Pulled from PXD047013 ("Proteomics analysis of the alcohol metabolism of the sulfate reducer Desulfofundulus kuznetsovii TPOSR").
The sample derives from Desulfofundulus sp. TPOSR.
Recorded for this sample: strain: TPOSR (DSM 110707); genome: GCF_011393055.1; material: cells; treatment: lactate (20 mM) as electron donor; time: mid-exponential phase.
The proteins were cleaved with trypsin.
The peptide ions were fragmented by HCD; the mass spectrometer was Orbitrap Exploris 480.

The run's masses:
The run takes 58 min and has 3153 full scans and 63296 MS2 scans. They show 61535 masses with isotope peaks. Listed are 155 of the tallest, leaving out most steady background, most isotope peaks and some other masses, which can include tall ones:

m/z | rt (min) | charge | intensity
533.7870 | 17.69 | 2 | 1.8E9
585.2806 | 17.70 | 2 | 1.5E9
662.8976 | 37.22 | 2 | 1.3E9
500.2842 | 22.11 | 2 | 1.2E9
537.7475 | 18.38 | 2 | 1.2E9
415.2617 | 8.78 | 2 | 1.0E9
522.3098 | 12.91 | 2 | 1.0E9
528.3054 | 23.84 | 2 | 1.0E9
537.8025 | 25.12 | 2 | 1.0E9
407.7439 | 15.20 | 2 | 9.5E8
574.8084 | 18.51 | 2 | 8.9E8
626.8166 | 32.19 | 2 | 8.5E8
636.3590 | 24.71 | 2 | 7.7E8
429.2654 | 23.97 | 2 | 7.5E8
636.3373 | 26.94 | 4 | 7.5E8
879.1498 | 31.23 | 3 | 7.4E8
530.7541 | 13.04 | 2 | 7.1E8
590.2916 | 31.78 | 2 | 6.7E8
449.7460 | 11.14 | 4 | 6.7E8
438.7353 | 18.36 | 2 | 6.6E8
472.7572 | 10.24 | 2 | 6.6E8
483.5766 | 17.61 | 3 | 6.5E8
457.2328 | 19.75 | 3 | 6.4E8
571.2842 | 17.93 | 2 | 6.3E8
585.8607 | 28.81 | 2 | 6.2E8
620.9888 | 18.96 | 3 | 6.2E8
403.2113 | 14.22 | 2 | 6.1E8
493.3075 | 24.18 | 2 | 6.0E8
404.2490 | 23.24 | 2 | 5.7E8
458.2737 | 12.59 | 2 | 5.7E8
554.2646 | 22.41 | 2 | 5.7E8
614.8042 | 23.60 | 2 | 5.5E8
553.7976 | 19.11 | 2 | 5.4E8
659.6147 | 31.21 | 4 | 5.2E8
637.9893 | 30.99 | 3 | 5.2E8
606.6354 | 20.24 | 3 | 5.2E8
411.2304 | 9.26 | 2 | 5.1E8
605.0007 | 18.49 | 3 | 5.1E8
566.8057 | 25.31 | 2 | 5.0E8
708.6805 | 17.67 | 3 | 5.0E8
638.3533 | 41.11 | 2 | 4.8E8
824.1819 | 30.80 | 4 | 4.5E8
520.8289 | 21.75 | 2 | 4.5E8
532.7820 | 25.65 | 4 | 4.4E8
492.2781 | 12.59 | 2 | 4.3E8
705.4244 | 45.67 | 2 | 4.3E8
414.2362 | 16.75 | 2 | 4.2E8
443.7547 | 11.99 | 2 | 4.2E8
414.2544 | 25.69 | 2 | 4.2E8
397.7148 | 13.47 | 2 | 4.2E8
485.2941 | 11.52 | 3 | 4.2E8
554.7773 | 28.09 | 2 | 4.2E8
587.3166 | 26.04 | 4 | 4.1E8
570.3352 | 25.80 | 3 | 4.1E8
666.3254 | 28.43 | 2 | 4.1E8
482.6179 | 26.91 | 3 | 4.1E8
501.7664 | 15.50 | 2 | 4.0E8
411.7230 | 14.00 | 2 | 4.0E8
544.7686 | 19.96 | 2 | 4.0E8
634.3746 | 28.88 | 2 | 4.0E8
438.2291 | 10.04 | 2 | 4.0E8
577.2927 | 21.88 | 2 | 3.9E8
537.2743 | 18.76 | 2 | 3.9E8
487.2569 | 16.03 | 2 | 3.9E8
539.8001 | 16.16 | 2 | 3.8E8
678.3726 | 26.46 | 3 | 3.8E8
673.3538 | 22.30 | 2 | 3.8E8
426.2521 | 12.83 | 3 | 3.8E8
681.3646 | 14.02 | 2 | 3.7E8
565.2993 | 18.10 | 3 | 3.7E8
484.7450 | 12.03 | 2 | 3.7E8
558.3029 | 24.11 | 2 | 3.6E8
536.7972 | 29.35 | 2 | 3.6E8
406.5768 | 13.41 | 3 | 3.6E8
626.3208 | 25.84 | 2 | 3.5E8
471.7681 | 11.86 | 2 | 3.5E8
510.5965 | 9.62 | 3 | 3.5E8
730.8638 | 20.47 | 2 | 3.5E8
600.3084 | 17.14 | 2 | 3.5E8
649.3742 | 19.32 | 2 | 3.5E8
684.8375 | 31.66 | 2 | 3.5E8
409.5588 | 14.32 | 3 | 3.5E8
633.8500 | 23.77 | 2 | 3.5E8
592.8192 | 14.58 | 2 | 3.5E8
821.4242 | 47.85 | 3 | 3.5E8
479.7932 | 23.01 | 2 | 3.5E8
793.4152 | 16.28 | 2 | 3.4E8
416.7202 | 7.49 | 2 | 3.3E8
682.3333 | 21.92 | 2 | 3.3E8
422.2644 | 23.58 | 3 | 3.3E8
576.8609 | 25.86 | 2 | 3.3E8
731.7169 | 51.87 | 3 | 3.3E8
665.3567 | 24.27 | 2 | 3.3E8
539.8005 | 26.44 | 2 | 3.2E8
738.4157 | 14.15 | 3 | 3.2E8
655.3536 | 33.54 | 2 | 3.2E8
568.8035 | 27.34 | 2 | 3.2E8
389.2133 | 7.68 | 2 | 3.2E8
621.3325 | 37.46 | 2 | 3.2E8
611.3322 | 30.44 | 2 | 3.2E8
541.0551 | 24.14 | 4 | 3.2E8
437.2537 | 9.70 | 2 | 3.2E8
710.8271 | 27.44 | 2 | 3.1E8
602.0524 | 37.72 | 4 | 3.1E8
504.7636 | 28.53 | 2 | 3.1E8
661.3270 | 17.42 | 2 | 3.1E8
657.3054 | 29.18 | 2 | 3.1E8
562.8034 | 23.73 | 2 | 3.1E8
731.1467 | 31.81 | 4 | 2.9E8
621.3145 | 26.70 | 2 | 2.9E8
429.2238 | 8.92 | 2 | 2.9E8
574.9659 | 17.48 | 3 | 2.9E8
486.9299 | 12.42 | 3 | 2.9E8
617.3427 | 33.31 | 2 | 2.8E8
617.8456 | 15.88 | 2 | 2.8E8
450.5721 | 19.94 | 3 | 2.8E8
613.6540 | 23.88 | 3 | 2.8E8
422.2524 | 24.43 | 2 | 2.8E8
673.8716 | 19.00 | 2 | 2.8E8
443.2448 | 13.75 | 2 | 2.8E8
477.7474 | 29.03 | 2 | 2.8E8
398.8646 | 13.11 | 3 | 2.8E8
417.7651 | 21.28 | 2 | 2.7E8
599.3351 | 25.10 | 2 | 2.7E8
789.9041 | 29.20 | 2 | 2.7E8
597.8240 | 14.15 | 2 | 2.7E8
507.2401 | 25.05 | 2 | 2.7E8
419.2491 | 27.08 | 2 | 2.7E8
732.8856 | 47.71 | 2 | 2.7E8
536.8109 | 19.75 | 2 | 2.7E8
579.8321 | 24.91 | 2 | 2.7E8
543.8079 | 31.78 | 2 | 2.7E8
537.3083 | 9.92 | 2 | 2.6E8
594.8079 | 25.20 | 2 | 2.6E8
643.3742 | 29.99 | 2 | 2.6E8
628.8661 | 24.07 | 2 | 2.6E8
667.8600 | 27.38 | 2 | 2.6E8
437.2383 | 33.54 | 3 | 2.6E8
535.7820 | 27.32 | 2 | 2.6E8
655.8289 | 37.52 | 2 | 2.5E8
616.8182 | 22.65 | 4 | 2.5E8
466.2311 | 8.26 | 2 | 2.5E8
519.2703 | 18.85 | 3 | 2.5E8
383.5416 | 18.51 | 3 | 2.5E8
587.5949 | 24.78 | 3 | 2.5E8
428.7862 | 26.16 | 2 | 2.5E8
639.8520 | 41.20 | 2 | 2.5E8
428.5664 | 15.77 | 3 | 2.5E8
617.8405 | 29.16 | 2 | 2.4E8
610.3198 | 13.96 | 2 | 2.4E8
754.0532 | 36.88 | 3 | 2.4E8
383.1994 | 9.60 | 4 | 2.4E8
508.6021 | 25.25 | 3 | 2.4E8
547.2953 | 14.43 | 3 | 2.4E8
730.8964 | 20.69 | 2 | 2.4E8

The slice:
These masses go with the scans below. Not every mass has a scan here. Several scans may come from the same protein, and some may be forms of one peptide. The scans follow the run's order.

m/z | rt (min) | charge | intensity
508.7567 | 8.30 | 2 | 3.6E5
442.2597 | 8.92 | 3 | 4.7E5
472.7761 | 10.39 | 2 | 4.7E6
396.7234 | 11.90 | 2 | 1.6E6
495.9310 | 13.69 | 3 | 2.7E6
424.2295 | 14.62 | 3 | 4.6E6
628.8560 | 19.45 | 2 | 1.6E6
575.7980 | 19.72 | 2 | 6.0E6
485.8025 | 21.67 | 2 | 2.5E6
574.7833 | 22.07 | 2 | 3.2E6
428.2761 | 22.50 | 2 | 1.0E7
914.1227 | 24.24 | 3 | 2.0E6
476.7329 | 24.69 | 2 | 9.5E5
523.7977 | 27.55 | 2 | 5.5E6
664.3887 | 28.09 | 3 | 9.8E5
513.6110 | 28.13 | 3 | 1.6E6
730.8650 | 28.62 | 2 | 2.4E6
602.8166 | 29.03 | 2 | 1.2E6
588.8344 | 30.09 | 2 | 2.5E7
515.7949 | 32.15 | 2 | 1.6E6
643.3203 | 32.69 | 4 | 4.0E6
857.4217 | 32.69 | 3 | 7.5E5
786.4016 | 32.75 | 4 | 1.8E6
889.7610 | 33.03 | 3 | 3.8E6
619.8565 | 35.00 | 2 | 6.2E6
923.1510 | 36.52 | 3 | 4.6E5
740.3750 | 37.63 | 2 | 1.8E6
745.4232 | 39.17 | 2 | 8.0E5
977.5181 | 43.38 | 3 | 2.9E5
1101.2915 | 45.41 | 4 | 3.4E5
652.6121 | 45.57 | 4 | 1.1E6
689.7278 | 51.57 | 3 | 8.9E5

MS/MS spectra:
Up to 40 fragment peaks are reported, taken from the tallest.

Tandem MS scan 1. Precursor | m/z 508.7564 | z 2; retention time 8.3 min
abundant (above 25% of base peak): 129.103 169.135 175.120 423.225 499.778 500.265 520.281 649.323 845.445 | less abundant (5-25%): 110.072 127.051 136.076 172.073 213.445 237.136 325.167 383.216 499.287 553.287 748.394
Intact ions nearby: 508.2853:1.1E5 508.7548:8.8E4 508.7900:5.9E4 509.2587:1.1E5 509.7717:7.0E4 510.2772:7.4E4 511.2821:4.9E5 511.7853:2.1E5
Plausible peptides:
* GNPVEHHAR	99%
Fragment matches: y1 = 175.120; y3 = 383.216; y4 = 520.281; y5 = 649.323; y5++ = 325.167; y6 = 748.394; y7 = 845.445; y7++ = 423.225; b2 = 172.073; immonium H = 110.072

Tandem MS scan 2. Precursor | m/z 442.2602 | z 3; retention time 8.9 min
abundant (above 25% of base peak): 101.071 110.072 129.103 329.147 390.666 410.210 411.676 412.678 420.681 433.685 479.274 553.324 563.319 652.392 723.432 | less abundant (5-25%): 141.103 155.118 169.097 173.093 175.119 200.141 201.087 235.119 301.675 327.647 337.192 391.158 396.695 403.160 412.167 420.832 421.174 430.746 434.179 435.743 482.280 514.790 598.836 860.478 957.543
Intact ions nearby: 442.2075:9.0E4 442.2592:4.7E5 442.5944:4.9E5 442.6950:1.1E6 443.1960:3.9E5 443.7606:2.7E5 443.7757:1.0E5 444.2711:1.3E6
Plausible peptides:
* KAPAPHAVAGHLR	99%
Fragment matches: y1 = 175.119; y4 = 482.280; y5 = 553.324; y6 = 652.392; y7 = 723.432; y8 = 860.478; y8++ = 430.746; y9 = 957.543; y9++ = 479.274; y10++ = 514.790; y11++ = 563.319; y12++ = 598.836; b2 = 200.141; b6++ = 301.675; b7++ = 337.192; immonium H = 110.072

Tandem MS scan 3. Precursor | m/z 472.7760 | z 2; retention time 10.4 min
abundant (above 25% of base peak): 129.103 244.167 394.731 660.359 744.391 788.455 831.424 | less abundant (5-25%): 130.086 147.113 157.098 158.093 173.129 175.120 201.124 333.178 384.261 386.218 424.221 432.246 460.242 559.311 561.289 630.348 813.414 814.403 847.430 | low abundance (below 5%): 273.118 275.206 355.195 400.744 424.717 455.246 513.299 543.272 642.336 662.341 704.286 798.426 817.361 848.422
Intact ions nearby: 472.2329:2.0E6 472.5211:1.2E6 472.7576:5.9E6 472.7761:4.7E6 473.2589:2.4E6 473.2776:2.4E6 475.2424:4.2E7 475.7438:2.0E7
Plausible peptides:
* GVKVEVGEK	99%
Fragment matches: y1 = 147.113; y3 = 333.178; y4 = 432.246; y5 = 561.289; y6 = 660.359; y7 = 788.455; y7++ = 394.731; b2 = 157.098; b4 = 384.261; y1-NH3 = 130.086; y7-NH3++ = 386.218; a2 = 129.103
Probably mixed in: ISNAVSEPK (2+), giving b2 = 201.124; y2 = 244.167; y4 = 460.242; y5 = 559.311; y6 = 630.348; y7 = 744.391; y8 = 831.424

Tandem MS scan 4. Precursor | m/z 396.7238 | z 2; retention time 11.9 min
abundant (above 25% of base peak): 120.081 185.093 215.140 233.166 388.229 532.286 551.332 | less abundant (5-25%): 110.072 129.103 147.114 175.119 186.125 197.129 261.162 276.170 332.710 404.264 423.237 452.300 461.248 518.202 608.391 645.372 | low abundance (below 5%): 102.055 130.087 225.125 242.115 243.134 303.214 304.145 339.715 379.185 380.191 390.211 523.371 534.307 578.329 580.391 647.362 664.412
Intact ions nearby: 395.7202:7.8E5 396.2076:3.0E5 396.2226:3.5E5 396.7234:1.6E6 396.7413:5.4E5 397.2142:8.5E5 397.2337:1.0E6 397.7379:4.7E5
Plausible peptides:
* FIAATNR	95%
Fragment matches: y1 = 175.119; y3 = 390.211; y4 = 461.248; y5 = 532.286; y6 = 645.372; b2 = 261.162; a2 = 233.166; immonium F = 120.081

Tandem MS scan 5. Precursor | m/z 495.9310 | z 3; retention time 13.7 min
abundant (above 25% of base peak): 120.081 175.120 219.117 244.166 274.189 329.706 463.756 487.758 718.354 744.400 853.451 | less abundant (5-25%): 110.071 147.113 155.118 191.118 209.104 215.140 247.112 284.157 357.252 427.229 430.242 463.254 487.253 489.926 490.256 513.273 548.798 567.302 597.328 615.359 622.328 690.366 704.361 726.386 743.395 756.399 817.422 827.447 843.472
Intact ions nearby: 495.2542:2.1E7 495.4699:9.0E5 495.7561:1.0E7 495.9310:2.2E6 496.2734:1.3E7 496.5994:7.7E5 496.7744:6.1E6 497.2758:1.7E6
Plausible peptides:
* ELFAHAIHHASPR	99%
Fragment matches: y1 = 175.120; y4 = 430.242; y5 = 567.302; y5++ = 284.157; y6 = 704.361; y9++ = 513.273; y10++ = 548.798; y11++ = 622.328; a2 = 215.140; precursor-H2O+++ = 489.926; precursor-NH3+++ = 490.256; precursor++ = 743.395; immonium H = 110.071; immonium F = 120.081

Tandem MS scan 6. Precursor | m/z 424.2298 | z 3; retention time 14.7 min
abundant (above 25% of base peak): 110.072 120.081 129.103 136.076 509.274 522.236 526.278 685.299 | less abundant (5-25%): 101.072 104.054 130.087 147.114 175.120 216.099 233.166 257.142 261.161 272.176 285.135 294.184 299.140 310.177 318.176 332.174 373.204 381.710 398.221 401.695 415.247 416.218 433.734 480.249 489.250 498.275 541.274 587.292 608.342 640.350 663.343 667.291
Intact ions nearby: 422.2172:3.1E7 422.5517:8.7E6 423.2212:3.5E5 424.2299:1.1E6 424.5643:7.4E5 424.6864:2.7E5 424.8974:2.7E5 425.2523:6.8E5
Plausible peptides:
* HFIQHVSQFK	99%
Fragment matches: y1 = 147.114; y2 = 294.184; y4 = 509.274; y5 = 608.342; y6++ = 373.204; b2 = 285.135; b3 = 398.221; b4 = 526.278; b5 = 663.343; b5++ = 332.174; b6++ = 381.710; b8++ = 489.250; y1-H2O = 129.103; y1-NH3 = 130.087; b7-H2O++ = 416.218; b8-H2O++ = 480.249; a2 = 257.142; int SQ = 216.099; int FI-CO = 233.166; int FI = 261.161; immonium Q = 101.072; immonium H = 110.072; immonium F = 120.081

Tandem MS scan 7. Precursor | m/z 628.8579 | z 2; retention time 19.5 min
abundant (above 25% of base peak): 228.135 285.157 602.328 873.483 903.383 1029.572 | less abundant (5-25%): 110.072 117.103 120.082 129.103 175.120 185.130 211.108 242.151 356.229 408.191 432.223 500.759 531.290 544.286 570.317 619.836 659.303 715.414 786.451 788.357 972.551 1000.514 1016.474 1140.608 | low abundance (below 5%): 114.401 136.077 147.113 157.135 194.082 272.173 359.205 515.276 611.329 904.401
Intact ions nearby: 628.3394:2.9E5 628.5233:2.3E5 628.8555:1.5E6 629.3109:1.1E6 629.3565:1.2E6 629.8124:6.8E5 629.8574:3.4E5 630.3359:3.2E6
Plausible peptides:
* VQGVSAIAVQER	90%
Fragment matches: y1 = 175.120; y3 = 432.223; y4 = 531.290; y5 = 602.328; y6 = 715.414; y7 = 786.451; y8 = 873.483; y9 = 972.551; y10 = 1029.572; b2 = 228.135; b3 = 285.157; y11-NH3 = 1140.608; y11-H2O++ = 570.317; b2-NH3 = 211.108; int AI-CO = 157.135; int AI = 185.130

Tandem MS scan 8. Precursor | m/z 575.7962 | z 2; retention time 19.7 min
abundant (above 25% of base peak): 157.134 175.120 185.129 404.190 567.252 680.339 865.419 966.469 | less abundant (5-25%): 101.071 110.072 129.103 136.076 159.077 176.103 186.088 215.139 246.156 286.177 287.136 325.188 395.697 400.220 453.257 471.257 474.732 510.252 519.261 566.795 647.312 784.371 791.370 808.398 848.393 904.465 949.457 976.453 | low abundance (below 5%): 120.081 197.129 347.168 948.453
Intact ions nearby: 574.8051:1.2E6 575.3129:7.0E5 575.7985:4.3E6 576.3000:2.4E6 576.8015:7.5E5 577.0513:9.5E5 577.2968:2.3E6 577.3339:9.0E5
Plausible peptides:
* ALTGQLYGGDR	90%
Fragment matches: y1 = 175.120; y3 = 347.168; y4 = 404.190; y5 = 567.252; y6 = 680.339; y7 = 808.398; y8 = 865.419; y9 = 966.469; b2 = 185.129; b3 = 286.177; b5 = 471.257; y7-NH3 = 791.370; y7-H2O++ = 395.697; y8-NH3 = 848.393; y9-H2O = 948.453; y9-H2O++ = 474.732; b4-H2O = 325.188; a2 = 157.134; precursor-H2O++ = 566.795; int TG = 159.077; int GQ = 186.088; int LT-H2O = 197.129; int LT = 215.139; int TGQ = 287.136; int LTGQ = 400.220; immonium Q = 101.071; immonium Y = 136.076

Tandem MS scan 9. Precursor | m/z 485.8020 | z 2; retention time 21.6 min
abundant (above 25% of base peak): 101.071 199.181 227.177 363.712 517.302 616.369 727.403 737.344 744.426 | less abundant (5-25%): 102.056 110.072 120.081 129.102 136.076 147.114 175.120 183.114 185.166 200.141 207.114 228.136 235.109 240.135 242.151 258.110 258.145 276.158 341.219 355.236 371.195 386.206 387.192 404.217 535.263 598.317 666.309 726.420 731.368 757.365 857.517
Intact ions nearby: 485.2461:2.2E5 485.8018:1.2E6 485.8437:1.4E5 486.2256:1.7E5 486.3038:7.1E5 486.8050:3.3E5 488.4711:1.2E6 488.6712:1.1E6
Plausible peptides:
* LLQVIQEK	99%
Fragment matches: y1 = 147.114; y2 = 276.158; y3 = 404.217; y4 = 517.302; y5 = 616.369; y6 = 744.426; y7 = 857.517; b2 = 227.177; b3 = 355.236; y1-H2O = 129.102; y2-H2O = 258.145; y3-H2O = 386.206; y3-NH3 = 387.192; y6-H2O = 726.420; y6-NH3 = 727.403; y6-H2O++ = 363.712; a2 = 199.181; int QV-CO = 200.141; int QV = 228.136; int LQ = 242.151; int QE = 258.110; int LQV = 341.219; int IQE = 371.195; immonium Q = 101.071; immonium E = 102.056

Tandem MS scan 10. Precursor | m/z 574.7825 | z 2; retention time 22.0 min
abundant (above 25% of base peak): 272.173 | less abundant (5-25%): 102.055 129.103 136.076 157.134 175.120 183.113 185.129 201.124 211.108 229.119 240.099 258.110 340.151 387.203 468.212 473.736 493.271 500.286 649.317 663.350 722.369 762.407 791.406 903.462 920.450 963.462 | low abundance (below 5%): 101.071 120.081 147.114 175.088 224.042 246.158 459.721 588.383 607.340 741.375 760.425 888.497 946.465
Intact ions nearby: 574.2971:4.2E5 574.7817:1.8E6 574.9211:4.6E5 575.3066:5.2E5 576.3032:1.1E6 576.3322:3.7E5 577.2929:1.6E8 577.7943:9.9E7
Plausible peptides:
* EVEQYLDPR	90%
Fragment matches: y1 = 175.120; y2 = 272.173; y3 = 387.203; y4 = 500.286; y5 = 663.350; y6 = 791.406; y7 = 920.450; b2 = 229.119; b2-H2O = 211.108; b3-H2O = 340.151; b4-H2O = 468.212; a1 = 102.055; a2 = 201.124; int EQ-H2O = 240.099; int EQ = 258.110; immonium Q = 101.071; immonium Y = 136.076

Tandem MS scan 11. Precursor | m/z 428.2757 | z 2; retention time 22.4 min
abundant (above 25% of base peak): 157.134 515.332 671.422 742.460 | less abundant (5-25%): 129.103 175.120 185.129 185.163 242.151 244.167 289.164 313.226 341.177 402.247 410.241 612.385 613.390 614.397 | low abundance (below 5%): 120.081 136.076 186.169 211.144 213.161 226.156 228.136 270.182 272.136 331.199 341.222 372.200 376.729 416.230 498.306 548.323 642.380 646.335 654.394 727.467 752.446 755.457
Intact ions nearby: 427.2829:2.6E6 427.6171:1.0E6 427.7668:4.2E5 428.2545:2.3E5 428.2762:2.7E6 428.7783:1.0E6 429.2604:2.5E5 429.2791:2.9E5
Plausible peptides:
* LAGVLLNR	99%
Fragment matches: y1 = 175.120; y2 = 289.164; y3 = 402.247; y4 = 515.332; y5 = 614.397; y6 = 671.422; y7 = 742.460; b2 = 185.129; b3 = 242.151; b4 = 341.222; y2-NH3 = 272.136; y4-NH3 = 498.306; y6-NH3 = 654.394; a2 = 157.134; a4 = 313.226; int VL = 213.161; int LN = 228.136; int GVL = 270.182

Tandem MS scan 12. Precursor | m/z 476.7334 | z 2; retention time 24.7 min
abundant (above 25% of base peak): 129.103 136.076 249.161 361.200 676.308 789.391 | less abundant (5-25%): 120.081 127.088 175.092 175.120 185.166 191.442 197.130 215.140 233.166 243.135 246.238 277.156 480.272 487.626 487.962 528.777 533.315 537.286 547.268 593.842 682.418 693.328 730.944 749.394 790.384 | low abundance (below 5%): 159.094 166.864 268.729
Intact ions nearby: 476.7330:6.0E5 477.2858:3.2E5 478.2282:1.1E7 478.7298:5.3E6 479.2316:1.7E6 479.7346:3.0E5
Plausible peptides:
* YLEADWR	99%
Fragment matches: y1 = 175.120; y2 = 361.200; y4 = 547.268; y5 = 676.308; y6 = 789.391; b2 = 277.156; a2 = 249.161; int LE-CO = 215.140; int LE = 243.135; immonium Y = 136.076; immonium W = 159.094

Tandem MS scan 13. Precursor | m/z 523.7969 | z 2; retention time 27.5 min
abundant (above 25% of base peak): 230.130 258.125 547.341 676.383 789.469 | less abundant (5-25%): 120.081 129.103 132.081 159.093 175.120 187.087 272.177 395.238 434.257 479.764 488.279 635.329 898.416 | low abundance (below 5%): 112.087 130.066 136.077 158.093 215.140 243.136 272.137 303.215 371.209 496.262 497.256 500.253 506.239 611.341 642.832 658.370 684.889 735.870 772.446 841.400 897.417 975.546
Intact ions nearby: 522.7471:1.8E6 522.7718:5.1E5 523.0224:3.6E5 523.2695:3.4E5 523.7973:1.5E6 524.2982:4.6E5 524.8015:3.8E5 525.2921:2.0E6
Plausible peptides:
* AWIELMKR	99%
Fragment matches: y1 = 175.120; y2 = 303.215; y3 = 434.257; y4 = 547.341; y5 = 676.383; y6 = 789.469; y6++ = 395.238; y7 = 975.546; y7++ = 488.279; b2 = 258.125; b3 = 371.209; b4 = 500.253; y1-NH3 = 158.093; y5-H2O = 658.370; y6-NH3 = 772.446; y7-NH3++ = 479.764; a2 = 230.130; int IE-CO = 215.140; int IE = 243.136; immonium R-NH3 = 112.087; immonium W = 159.093

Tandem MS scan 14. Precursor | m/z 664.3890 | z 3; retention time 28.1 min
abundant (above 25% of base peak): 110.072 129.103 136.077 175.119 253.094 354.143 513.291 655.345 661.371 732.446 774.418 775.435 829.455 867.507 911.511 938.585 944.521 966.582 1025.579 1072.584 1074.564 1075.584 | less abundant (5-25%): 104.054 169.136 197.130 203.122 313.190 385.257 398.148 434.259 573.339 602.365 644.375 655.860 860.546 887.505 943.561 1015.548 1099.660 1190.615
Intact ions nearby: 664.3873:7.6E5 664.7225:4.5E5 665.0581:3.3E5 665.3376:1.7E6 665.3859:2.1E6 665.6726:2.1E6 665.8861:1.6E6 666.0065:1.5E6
Plausible peptides:
* IRELVQAGVPVNAAVEAVR	90%
Fragment matches: y1 = 175.119; y5 = 573.339; y6 = 644.375; y8 = 829.455; y10 = 1025.579; y10++ = 513.291; b8 = 867.507; b8++ = 434.259; b9 = 966.582; a9 = 938.585

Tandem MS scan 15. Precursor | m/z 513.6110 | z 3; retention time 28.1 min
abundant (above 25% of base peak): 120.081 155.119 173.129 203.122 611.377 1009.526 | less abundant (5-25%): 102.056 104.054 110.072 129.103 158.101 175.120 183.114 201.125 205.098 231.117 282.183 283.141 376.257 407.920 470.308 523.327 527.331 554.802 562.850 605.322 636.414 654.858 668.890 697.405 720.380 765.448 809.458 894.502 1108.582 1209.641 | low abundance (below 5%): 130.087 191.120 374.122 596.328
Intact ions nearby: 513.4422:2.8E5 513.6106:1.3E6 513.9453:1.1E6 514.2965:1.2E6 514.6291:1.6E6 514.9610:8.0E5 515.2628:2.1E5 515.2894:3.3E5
Plausible peptides:
* VMVTVDEE(+14.02)VFTKK	60%
* VMVTVDE(+14.02)EVFTKK	5%
Positional isomers that this scan does not fully resolve.
Fragment matches, assuming the first: y3 = 376.257; y4 = 523.327; y6 = 765.448; y7 = 894.502; y8 = 1009.526; y9 = 1108.582; y9++ = 554.802; y10 = 1209.641; y10++ = 605.322; y11++ = 654.858; y12++ = 720.380; b2 = 231.117; y1-H2O = 129.103; y1-NH3 = 130.087; a2 = 203.122; int VT-CO = 173.129; int VT-H2O = 183.114; int VT = 201.125; immonium E = 102.056; immonium M = 104.054; immonium F = 120.081

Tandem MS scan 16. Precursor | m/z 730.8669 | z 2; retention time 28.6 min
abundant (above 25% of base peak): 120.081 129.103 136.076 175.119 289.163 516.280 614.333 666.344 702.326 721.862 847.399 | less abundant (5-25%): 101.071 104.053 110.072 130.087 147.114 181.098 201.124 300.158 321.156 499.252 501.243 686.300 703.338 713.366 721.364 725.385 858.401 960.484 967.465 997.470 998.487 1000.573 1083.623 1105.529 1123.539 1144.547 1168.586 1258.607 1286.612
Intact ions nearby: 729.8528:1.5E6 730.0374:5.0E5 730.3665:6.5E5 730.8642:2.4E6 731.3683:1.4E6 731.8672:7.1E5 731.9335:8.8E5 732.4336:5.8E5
Plausible peptides:
* EGLFREDLYYR	99%
Fragment matches: y1 = 175.119; y3 = 501.243; y4 = 614.333; y6 = 858.401; y10++ = 666.344; b3 = 300.158; b7 = 847.399; b8 = 960.484; b9 = 1123.539; b10 = 1286.612; y2-NH3 = 321.156; y7-NH3 = 997.470; y8-NH3 = 1144.547; b9-H2O = 1105.529; precursor-H2O++ = 721.862; immonium F = 120.081; immonium Y = 136.076

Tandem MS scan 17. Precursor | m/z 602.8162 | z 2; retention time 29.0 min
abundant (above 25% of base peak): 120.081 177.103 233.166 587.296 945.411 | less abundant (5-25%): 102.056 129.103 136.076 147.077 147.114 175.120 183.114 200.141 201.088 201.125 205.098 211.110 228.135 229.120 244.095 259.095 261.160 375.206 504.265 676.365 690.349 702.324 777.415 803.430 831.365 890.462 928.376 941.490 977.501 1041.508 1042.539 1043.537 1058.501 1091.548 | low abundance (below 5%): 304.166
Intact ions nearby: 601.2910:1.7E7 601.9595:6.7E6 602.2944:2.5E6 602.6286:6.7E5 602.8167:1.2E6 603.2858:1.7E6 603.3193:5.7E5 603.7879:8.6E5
Plausible peptides:
* INSSLWEEVK	99%
Fragment matches: y1 = 147.114; y4 = 504.265; y5 = 690.349; y6 = 803.430; y7 = 890.462; y8 = 977.501; y9 = 1091.548; b2 = 228.135; b9 = 1058.501; y1-H2O = 129.103; b2-NH3 = 211.110; b9-NH3 = 1041.508; a2 = 200.141; immonium E = 102.056
Probably mixed in: FLNEDPWER (2+), giving y1 = 175.120; b2 = 261.160; b3 = 375.206; y4 = 587.296; y5 = 702.324; y6 = 831.365; y7 = 945.411

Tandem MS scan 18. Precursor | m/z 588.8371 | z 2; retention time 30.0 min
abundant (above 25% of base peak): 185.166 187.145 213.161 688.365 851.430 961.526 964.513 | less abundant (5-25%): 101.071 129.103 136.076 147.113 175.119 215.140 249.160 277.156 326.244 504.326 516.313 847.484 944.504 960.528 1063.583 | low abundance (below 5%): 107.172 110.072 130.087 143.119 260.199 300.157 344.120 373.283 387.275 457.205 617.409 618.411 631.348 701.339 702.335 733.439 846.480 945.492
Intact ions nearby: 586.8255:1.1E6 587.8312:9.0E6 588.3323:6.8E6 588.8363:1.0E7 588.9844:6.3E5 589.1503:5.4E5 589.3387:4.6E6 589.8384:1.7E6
Plausible peptides:
* IVLYGDEVLR	99%
Fragment matches: y1 = 175.119; y3 = 387.275; y4 = 516.313; y5 = 631.348; y6 = 688.365; y7 = 851.430; y8 = 964.513; y9 = 1063.583; b2 = 213.161; b3 = 326.244; a2 = 185.166; int LY-CO = 249.160; int LY = 277.156; immonium Y = 136.076

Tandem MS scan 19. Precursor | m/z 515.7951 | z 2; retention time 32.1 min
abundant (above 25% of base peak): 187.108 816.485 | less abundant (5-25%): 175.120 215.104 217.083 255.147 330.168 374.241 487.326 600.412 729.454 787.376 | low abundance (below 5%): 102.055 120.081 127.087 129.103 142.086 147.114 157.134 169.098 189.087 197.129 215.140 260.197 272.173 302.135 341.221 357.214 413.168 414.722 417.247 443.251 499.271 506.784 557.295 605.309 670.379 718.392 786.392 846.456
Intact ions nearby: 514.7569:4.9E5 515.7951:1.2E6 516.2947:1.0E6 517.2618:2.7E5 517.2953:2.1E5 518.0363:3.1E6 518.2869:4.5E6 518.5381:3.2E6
Plausible peptides:
* DVSELINLK	99%
Fragment matches: y1 = 147.114; y2 = 260.197; y3 = 374.241; y4 = 487.326; y5 = 600.412; y6 = 729.454; y7 = 816.485; b2 = 215.104; b3 = 302.135; y1-H2O = 129.103; y3-NH3 = 357.214; b4-H2O = 413.168; a2 = 187.108; precursor-H2O++ = 506.784; int SE-CO = 189.087; int SE = 217.083; int SEL = 330.168; int LIN = 341.221; int SELI = 443.251; immonium E = 102.055

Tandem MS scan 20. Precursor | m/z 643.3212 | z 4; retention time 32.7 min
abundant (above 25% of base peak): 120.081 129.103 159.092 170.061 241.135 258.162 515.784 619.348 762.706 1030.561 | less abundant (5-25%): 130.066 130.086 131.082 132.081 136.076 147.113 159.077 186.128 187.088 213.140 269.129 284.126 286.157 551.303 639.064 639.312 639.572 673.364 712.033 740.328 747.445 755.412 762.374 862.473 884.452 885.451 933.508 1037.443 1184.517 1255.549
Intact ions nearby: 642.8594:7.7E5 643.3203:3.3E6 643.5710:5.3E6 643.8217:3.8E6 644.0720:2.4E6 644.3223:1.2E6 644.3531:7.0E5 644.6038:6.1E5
Plausible peptides:
* WVSADELDKYDFAPADKPFVEK	90%
Fragment matches: y1 = 147.113; y5 = 619.348; y6 = 747.445; y7 = 862.473; y8 = 933.508; y9 = 1030.561; y9++ = 515.784; y10++ = 551.303; y15++ = 885.451; y20+++ = 762.374; b2 = 286.157; y1-H2O = 129.103; y1-NH3 = 130.086; a2 = 258.162; precursor-NH3++++ = 639.064; int SA-CO = 131.082; int SA = 159.077; int PAD = 284.126; immonium F = 120.081; immonium Y = 136.076; immonium W = 159.092; precursor-NH3++++ isotope = 639.312; y20+++ isotope = 762.706

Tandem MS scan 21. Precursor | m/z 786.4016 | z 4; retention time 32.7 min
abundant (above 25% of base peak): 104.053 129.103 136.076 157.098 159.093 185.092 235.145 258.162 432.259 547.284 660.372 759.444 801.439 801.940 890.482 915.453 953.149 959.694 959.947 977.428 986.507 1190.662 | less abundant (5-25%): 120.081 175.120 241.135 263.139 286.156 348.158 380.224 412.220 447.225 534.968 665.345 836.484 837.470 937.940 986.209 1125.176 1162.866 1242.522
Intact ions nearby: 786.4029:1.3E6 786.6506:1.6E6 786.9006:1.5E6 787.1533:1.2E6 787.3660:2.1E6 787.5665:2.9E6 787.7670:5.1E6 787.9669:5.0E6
Plausible peptides:
* WVSADELDKYDFAPADKPFVEKIQSSR via the M+1 peak	60%
Fragment matches: y1 = 175.120; y10 = 1190.662; y14++ = 801.439; b2 = 286.156; a2 = 258.162; int PADK = 412.220; immonium F = 120.081; immonium Y = 136.076; immonium W = 159.093; y14++ isotope = 801.940

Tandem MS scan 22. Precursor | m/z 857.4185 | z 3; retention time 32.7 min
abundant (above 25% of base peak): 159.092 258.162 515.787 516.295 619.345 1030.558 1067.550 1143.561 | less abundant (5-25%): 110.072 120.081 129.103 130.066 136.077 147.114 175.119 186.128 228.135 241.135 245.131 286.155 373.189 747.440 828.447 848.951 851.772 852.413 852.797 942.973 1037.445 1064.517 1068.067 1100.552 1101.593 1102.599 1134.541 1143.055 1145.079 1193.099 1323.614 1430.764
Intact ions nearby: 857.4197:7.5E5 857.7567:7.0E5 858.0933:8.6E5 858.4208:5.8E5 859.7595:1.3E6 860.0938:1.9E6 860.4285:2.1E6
The same neutral mass as scan 20, in a different charge state and at about the same time. Recurring here: scan 20's b2, y1, y5, y6, y9 and y9++.
Plausible peptides:
* WVSADELDKYDFAPADKPFVEK	90%
Fragment matches: y1 = 147.114; y5 = 619.345; y6 = 747.440; y9 = 1030.558; y9++ = 515.787; y10 = 1101.593; y20++ = 1143.055; b2 = 286.155; b3 = 373.189; y1-H2O = 129.103; y2-NH3++ = 130.066; y20-NH3++ = 1134.541; a2 = 258.162; int PF = 245.131; immonium F = 120.081; immonium Y = 136.077; immonium W = 159.092; y10 isotope = 1102.599

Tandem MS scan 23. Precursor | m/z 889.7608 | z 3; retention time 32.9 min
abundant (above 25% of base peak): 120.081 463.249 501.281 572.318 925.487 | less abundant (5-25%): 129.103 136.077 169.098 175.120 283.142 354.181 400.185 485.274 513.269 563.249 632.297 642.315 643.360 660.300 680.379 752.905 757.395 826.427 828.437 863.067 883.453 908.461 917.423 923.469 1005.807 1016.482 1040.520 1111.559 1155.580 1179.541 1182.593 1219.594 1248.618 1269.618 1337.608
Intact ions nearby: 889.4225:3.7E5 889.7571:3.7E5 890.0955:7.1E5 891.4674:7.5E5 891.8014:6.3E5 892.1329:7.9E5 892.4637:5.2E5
Plausible peptides: unknown

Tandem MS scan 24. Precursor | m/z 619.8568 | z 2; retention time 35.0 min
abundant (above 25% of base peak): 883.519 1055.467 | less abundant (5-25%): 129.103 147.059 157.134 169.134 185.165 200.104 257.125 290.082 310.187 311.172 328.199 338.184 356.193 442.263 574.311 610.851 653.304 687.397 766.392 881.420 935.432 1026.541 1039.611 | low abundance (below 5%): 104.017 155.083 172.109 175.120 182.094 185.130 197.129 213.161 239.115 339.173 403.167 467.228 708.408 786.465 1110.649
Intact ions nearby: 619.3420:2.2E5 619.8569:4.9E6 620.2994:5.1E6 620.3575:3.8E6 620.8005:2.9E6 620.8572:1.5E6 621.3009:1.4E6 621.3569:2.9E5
Plausible peptides:
* QAGVPVLGWVGR	99%
Fragment matches: y1 = 175.120; y5 = 574.311; y6 = 687.397; y7 = 786.465; y8 = 883.519; y8++ = 442.263; y10 = 1039.611; y11 = 1110.649; b2 = 200.104; b3 = 257.125; b4 = 356.193; b2-H2O = 182.094; b3-H2O = 239.115; b4-H2O = 338.184; a2 = 172.109; a4 = 328.199; precursor-H2O++ = 610.851; int VP-CO = 169.134; int VL-CO = 185.165; int VP = 197.129; int VL = 213.161

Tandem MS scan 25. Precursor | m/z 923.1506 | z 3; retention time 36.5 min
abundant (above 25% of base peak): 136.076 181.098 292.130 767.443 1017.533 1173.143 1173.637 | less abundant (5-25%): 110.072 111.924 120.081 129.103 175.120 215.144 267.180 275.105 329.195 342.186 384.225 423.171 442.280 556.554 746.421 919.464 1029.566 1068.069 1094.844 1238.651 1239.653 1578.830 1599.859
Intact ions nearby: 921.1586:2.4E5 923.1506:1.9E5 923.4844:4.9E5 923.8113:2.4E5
Plausible peptides:
* YQMPITPVTHPDGSTLYVPVELPGR	90%
Fragment matches: y1 = 175.120; y3 = 329.195; y4 = 442.280; y7 = 767.443; y7++ = 384.225; y9 = 1029.566; y15 = 1599.859; y17++ = 919.464; y19++ = 1017.533; y20++ = 1068.069; y22++ = 1173.143; y23++ = 1238.651; b2 = 292.130; b3 = 423.171; b2-NH3 = 275.105; int MPI = 342.186; immonium H = 110.072; immonium Y = 136.076; y22++ isotope = 1173.637

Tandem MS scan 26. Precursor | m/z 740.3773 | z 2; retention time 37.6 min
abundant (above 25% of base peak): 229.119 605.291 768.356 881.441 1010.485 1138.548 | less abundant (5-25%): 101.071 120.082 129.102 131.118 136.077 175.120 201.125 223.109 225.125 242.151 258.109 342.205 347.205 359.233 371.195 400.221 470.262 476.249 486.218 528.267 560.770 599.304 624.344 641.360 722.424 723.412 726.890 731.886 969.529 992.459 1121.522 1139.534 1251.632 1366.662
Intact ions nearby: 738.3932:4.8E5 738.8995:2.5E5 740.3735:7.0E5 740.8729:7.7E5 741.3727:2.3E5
Plausible peptides:
* IDLQELYEETAR	99%
Fragment matches: y1 = 175.120; y3 = 347.205; y4 = 476.249; y5 = 605.291; y6 = 768.356; y7 = 881.441; y8 = 1010.485; y9 = 1138.548; y10 = 1251.632; y11 = 1366.662; b2 = 229.119; b3 = 342.205; b4 = 470.262; b5 = 599.304; y9-NH3 = 1121.522; y9-H2O++ = 560.770; a2 = 201.125; int LQ = 242.151; int QE = 258.109; int LQE = 371.195; immonium Q = 101.071; immonium Y = 136.077

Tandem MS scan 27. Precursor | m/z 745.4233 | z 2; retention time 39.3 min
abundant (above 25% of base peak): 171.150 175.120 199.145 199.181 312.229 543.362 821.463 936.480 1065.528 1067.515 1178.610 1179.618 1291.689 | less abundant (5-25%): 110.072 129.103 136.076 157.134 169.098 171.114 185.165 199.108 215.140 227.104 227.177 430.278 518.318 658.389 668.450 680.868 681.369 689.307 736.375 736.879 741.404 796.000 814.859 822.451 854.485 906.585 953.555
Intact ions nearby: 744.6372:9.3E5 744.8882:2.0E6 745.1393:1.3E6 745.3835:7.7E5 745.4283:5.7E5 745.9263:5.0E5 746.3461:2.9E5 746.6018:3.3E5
Plausible peptides:
* VVLLEDYDIALAR	99%
Fragment matches: y1 = 175.120; y4 = 430.278; y5 = 543.362; y6 = 658.389; y7 = 821.463; y8 = 936.480; y9 = 1065.528; y10 = 1178.610; y11 = 1291.689; b2 = 199.145; b3 = 312.229; a2 = 171.150; int LL-CO = 199.181; int LL = 227.177; immonium Y = 136.076; y10 isotope = 1179.618

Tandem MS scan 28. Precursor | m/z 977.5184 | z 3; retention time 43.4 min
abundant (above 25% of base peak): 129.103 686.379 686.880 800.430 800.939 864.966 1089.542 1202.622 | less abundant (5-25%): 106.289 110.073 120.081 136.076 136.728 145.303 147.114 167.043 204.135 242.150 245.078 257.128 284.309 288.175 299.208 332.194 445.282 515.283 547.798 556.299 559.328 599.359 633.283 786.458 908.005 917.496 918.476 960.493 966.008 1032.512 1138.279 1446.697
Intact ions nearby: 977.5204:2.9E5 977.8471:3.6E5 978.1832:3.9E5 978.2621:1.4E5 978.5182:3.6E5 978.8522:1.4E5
Plausible peptides:
* IGKFELAHGGTIFLDEIGDMNLNLQGK	90%
Fragment matches: y1 = 147.114; y2 = 204.135; y3 = 332.194; y4 = 445.282; y5 = 559.328; y7 = 786.458; y8 = 917.496; y9 = 1032.512; y10 = 1089.542; y11 = 1202.622; y13 = 1446.697; b3 = 299.208; b11++ = 556.299; b13++ = 686.379; b15++ = 800.430; b16++ = 864.966; y1-H2O = 129.103; b11-NH3++ = 547.798; int LQ = 242.150; int DE = 245.078; immonium H = 110.073; immonium F = 120.081; b13++ isotope = 686.880; b15++ isotope = 800.939

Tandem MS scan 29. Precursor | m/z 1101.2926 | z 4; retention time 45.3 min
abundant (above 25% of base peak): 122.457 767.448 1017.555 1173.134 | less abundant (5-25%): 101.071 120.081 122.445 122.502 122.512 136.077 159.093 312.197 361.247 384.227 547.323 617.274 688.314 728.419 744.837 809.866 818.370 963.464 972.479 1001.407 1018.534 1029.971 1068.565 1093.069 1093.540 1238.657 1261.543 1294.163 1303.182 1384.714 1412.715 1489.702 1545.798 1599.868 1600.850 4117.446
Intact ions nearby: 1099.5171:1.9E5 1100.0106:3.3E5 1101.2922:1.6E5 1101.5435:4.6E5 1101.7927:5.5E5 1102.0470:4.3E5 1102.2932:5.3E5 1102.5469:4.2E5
Compared with scan 25, the neutral mass is about 1634.71 Da heavier. Recurring here: that scan's y7, y7++, y15, y19++, y22++ and y23++.
Plausible peptides:
* EGWQEAHYPYLNFYQMPITPVTHPDGSTLYVPVELPGR	60%
Fragment matches: y7 = 767.448; y7++ = 384.227; y15 = 1599.868; y19++ = 1017.555; y22++ = 1173.134; y23++ = 1238.657; b8 = 1001.407; b10 = 1261.543; b12++ = 744.837; b13++ = 818.370; y24-NH3++ = 1294.163; b13-NH3++ = 809.866; int PIT = 312.197; immonium Q = 101.071; immonium F = 120.081; immonium Y = 136.077; immonium W = 159.093

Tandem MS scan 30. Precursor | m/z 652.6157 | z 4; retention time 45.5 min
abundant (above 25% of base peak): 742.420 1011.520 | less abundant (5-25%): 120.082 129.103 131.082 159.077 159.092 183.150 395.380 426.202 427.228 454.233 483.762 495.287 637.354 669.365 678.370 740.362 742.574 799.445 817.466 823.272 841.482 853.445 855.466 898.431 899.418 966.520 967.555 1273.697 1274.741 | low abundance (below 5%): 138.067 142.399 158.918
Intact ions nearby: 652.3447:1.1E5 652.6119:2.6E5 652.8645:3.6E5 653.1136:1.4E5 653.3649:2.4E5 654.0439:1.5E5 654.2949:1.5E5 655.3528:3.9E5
Plausible peptides:
* ASPERDIELIPIDQMEQLLIRK	60%
Fragment matches: y10 = 1273.697; y10++ = 637.354; y12++ = 742.420; y12+++ = 495.287; b2 = 159.077; b8 = 898.431; b9 = 1011.520; y1-H2O = 129.103; y16-H2O++ = 967.555; a2 = 131.082; int PIDQ = 454.233; int PERDIE = 740.362

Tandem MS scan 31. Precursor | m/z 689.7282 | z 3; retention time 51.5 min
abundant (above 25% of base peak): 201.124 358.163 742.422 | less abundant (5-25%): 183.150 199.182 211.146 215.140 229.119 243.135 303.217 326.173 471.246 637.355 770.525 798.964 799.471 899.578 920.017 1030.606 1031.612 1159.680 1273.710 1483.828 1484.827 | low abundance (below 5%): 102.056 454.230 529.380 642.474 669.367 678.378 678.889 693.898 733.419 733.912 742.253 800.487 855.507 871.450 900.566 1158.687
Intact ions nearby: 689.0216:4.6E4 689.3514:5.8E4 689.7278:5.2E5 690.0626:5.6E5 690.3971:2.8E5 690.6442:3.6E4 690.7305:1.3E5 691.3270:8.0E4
Plausible peptides:
* DIELIPIDQMEQLLIRK	99%
Fragment matches: y2 = 303.217; y4 = 529.380; y5 = 642.474; y6 = 770.525; y7 = 899.578; y8 = 1030.606; y9 = 1158.687; y10 = 1273.710; y10++ = 637.355; y11++ = 693.898; y12 = 1483.828; y12++ = 742.422; y13++ = 798.964; y14++ = 855.507; y15++ = 920.017; b2 = 229.119; b3 = 358.163; b4 = 471.246; y12-H2O++ = 733.419; y12-NH3++ = 733.912; a2 = 201.124; int IP-CO = 183.150; int IP = 211.146; int IE-CO = 215.140; int IE = 243.135; int PID = 326.173; int PIDQ = 454.230; immonium E = 102.056; y13++ isotope = 799.471; y8 isotope = 1031.612; y12 isotope = 1484.827

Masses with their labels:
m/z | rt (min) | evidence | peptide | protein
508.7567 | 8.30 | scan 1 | GNPVEHHAR | def
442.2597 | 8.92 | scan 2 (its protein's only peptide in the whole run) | KAPAPHAVAGHLR | Uncharacterized protein (A0A1M6L3D3) (rests on one peptide)
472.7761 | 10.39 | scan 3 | GVKVEVGEK | Uncharacterized conserved protein YloU, alkaline shock protein (Asp23) family (A0A1M6GLP0)
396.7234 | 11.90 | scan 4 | FIAATNR | HTH-type transcriptional regulatory protein TyrR (A0A1M6LVB2)
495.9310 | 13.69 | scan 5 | ELFAHAIHHASPR | PAS domain S-box-containing protein (A0A1M6BKA0)
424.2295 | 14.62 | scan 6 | HFIQHVSQFK | PAS domain S-box-containing protein (A0A1M6BKA0)
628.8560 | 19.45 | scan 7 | VQGVSAIAVQER | NAD(P)-dependent iron-only hydrogenase catalytic subunit (A0A1M6EME0)
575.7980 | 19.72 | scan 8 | ALTGQLYGGDR | Maltodextrin phosphorylase (A0A1M6AL29)
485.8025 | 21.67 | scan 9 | LLQVIQEK | HTH-type transcriptional regulatory protein TyrR (A0A1M6LVB2)
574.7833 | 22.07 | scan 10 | EVEQYLDPR | Maltodextrin phosphorylase (A0A1M6AL29)
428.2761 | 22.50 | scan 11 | LAGVLLNR | cbiA
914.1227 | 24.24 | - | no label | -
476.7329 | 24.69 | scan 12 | YLEADWR | Maltodextrin phosphorylase (A0A1M6AL29)
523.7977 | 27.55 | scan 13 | AWIELMKR | Maltodextrin phosphorylase (A0A1M6AL29)
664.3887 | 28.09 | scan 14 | IRELVQAGVPVNAAVEAVR | Maltodextrin phosphorylase (A0A1M6AL29)
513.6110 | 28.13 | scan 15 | VMVTVDEE(+14.02)VFTKK (uncertain) | PAS domain S-box-containing protein (A0A1M6BKA0), if the peptide is right
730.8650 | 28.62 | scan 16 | EGLFREDLYYR | HTH-type transcriptional regulatory protein TyrR (A0A1M6LVB2)
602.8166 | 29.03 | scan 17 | INSSLWEEVK | Maltodextrin phosphorylase (A0A1M6AL29)
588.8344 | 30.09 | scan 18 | IVLYGDEVLR | def
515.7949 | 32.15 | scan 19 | DVSELINLK | HTH-type transcriptional regulatory protein TyrR (A0A1M6LVB2)
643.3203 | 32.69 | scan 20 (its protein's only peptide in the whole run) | WVSADELDKYDFAPADKPFVEK | 8-oxo-dGTP diphosphatase (A0A1M6BD34) (rests on one peptide)
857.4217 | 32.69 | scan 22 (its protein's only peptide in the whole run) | WVSADELDKYDFAPADKPFVEK | 8-oxo-dGTP diphosphatase (A0A1M6BD34) (rests on one peptide)
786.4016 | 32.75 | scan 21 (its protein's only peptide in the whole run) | WVSADELDKYDFAPADKPFVEKIQSSR via the M+1 peak (uncertain) | 8-oxo-dGTP diphosphatase (A0A1M6BD34), if the peptide is right (rests on one peptide)
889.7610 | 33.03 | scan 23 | no label | -
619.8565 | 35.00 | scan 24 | QAGVPVLGWVGR | cbiA
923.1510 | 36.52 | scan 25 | YQMPITPVTHPDGSTLYVPVELPGR | Maltodextrin phosphorylase (A0A1M6AL29)
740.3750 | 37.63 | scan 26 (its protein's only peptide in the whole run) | IDLQELYEETAR | Histidinol-phosphatase (A0A1M6CBJ6) (rests on one peptide)
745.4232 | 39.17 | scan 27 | VVLLEDYDIALAR | Maltodextrin phosphorylase (A0A1M6AL29)
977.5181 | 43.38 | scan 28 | IGKFELAHGGTIFLDEIGDMNLNLQGK | PAS domain S-box-containing protein (A0A1M6BKA0)
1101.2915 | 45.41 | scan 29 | EGWQEAHYPYLNFYQMPITPVTHPDGSTLYVPVELPGR (uncertain) | Maltodextrin phosphorylase (A0A1M6AL29), if the peptide is right
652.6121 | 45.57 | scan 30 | ASPERDIELIPIDQMEQLLIRK (uncertain) | PAS domain S-box-containing protein (A0A1M6BKA0), if the peptide is right
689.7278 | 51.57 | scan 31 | DIELIPIDQMEQLLIRK | PAS domain S-box-containing protein (A0A1M6BKA0)

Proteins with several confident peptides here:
- Scans 1 and 18: 2 peptides of Peptide deformylase (def, A0A1M6BPS5, Desulfofundulus thermosubterraneus). These scans cover residues 6-15 and 113-121 of its 154 residues.
- Scans 4, 9, 16 and 19: 4 peptides of HTH-type transcriptional regulatory protein TyrR (SAMN02745219_03249, A0A1M6LVB2, Desulfofundulus thermosubterraneus). These scans cover residues 210-218, 361-368, 385-391 and 399-409 of its 572 residues.
- Scans 5, 6, 28 and 31: 4 peptides of PAS domain S-box-containing protein (SAMN02745219_00425, A0A1M6BKA0, Desulfofundulus thermosubterraneus). These scans cover residues 292-304, 342-368, 497-506 and 512-528 of its 568 residues. Scans 15 and 30 may belong here too.
- Scans 8, 10, 12, 13, 14, 17, 25 and 27: 8 peptides of Maltodextrin phosphorylase (SAMN02745219_00188, A0A1M6AL29, Desulfofundulus thermosubterraneus). These scans cover residues 42-51, 178-202, 234-244, 287-305, 424-430, 485-493, 565-577 and 674-681 of its 867 residues. Scan 29 may belong here too.
- Scans 11 and 24: 2 peptides of Cobyrinate a,c-diamide synthase (cbiA, A0A1M6B9Z2, Desulfofundulus thermosubterraneus). These scans cover residues 145-152 and 169-180 of its 465 residues.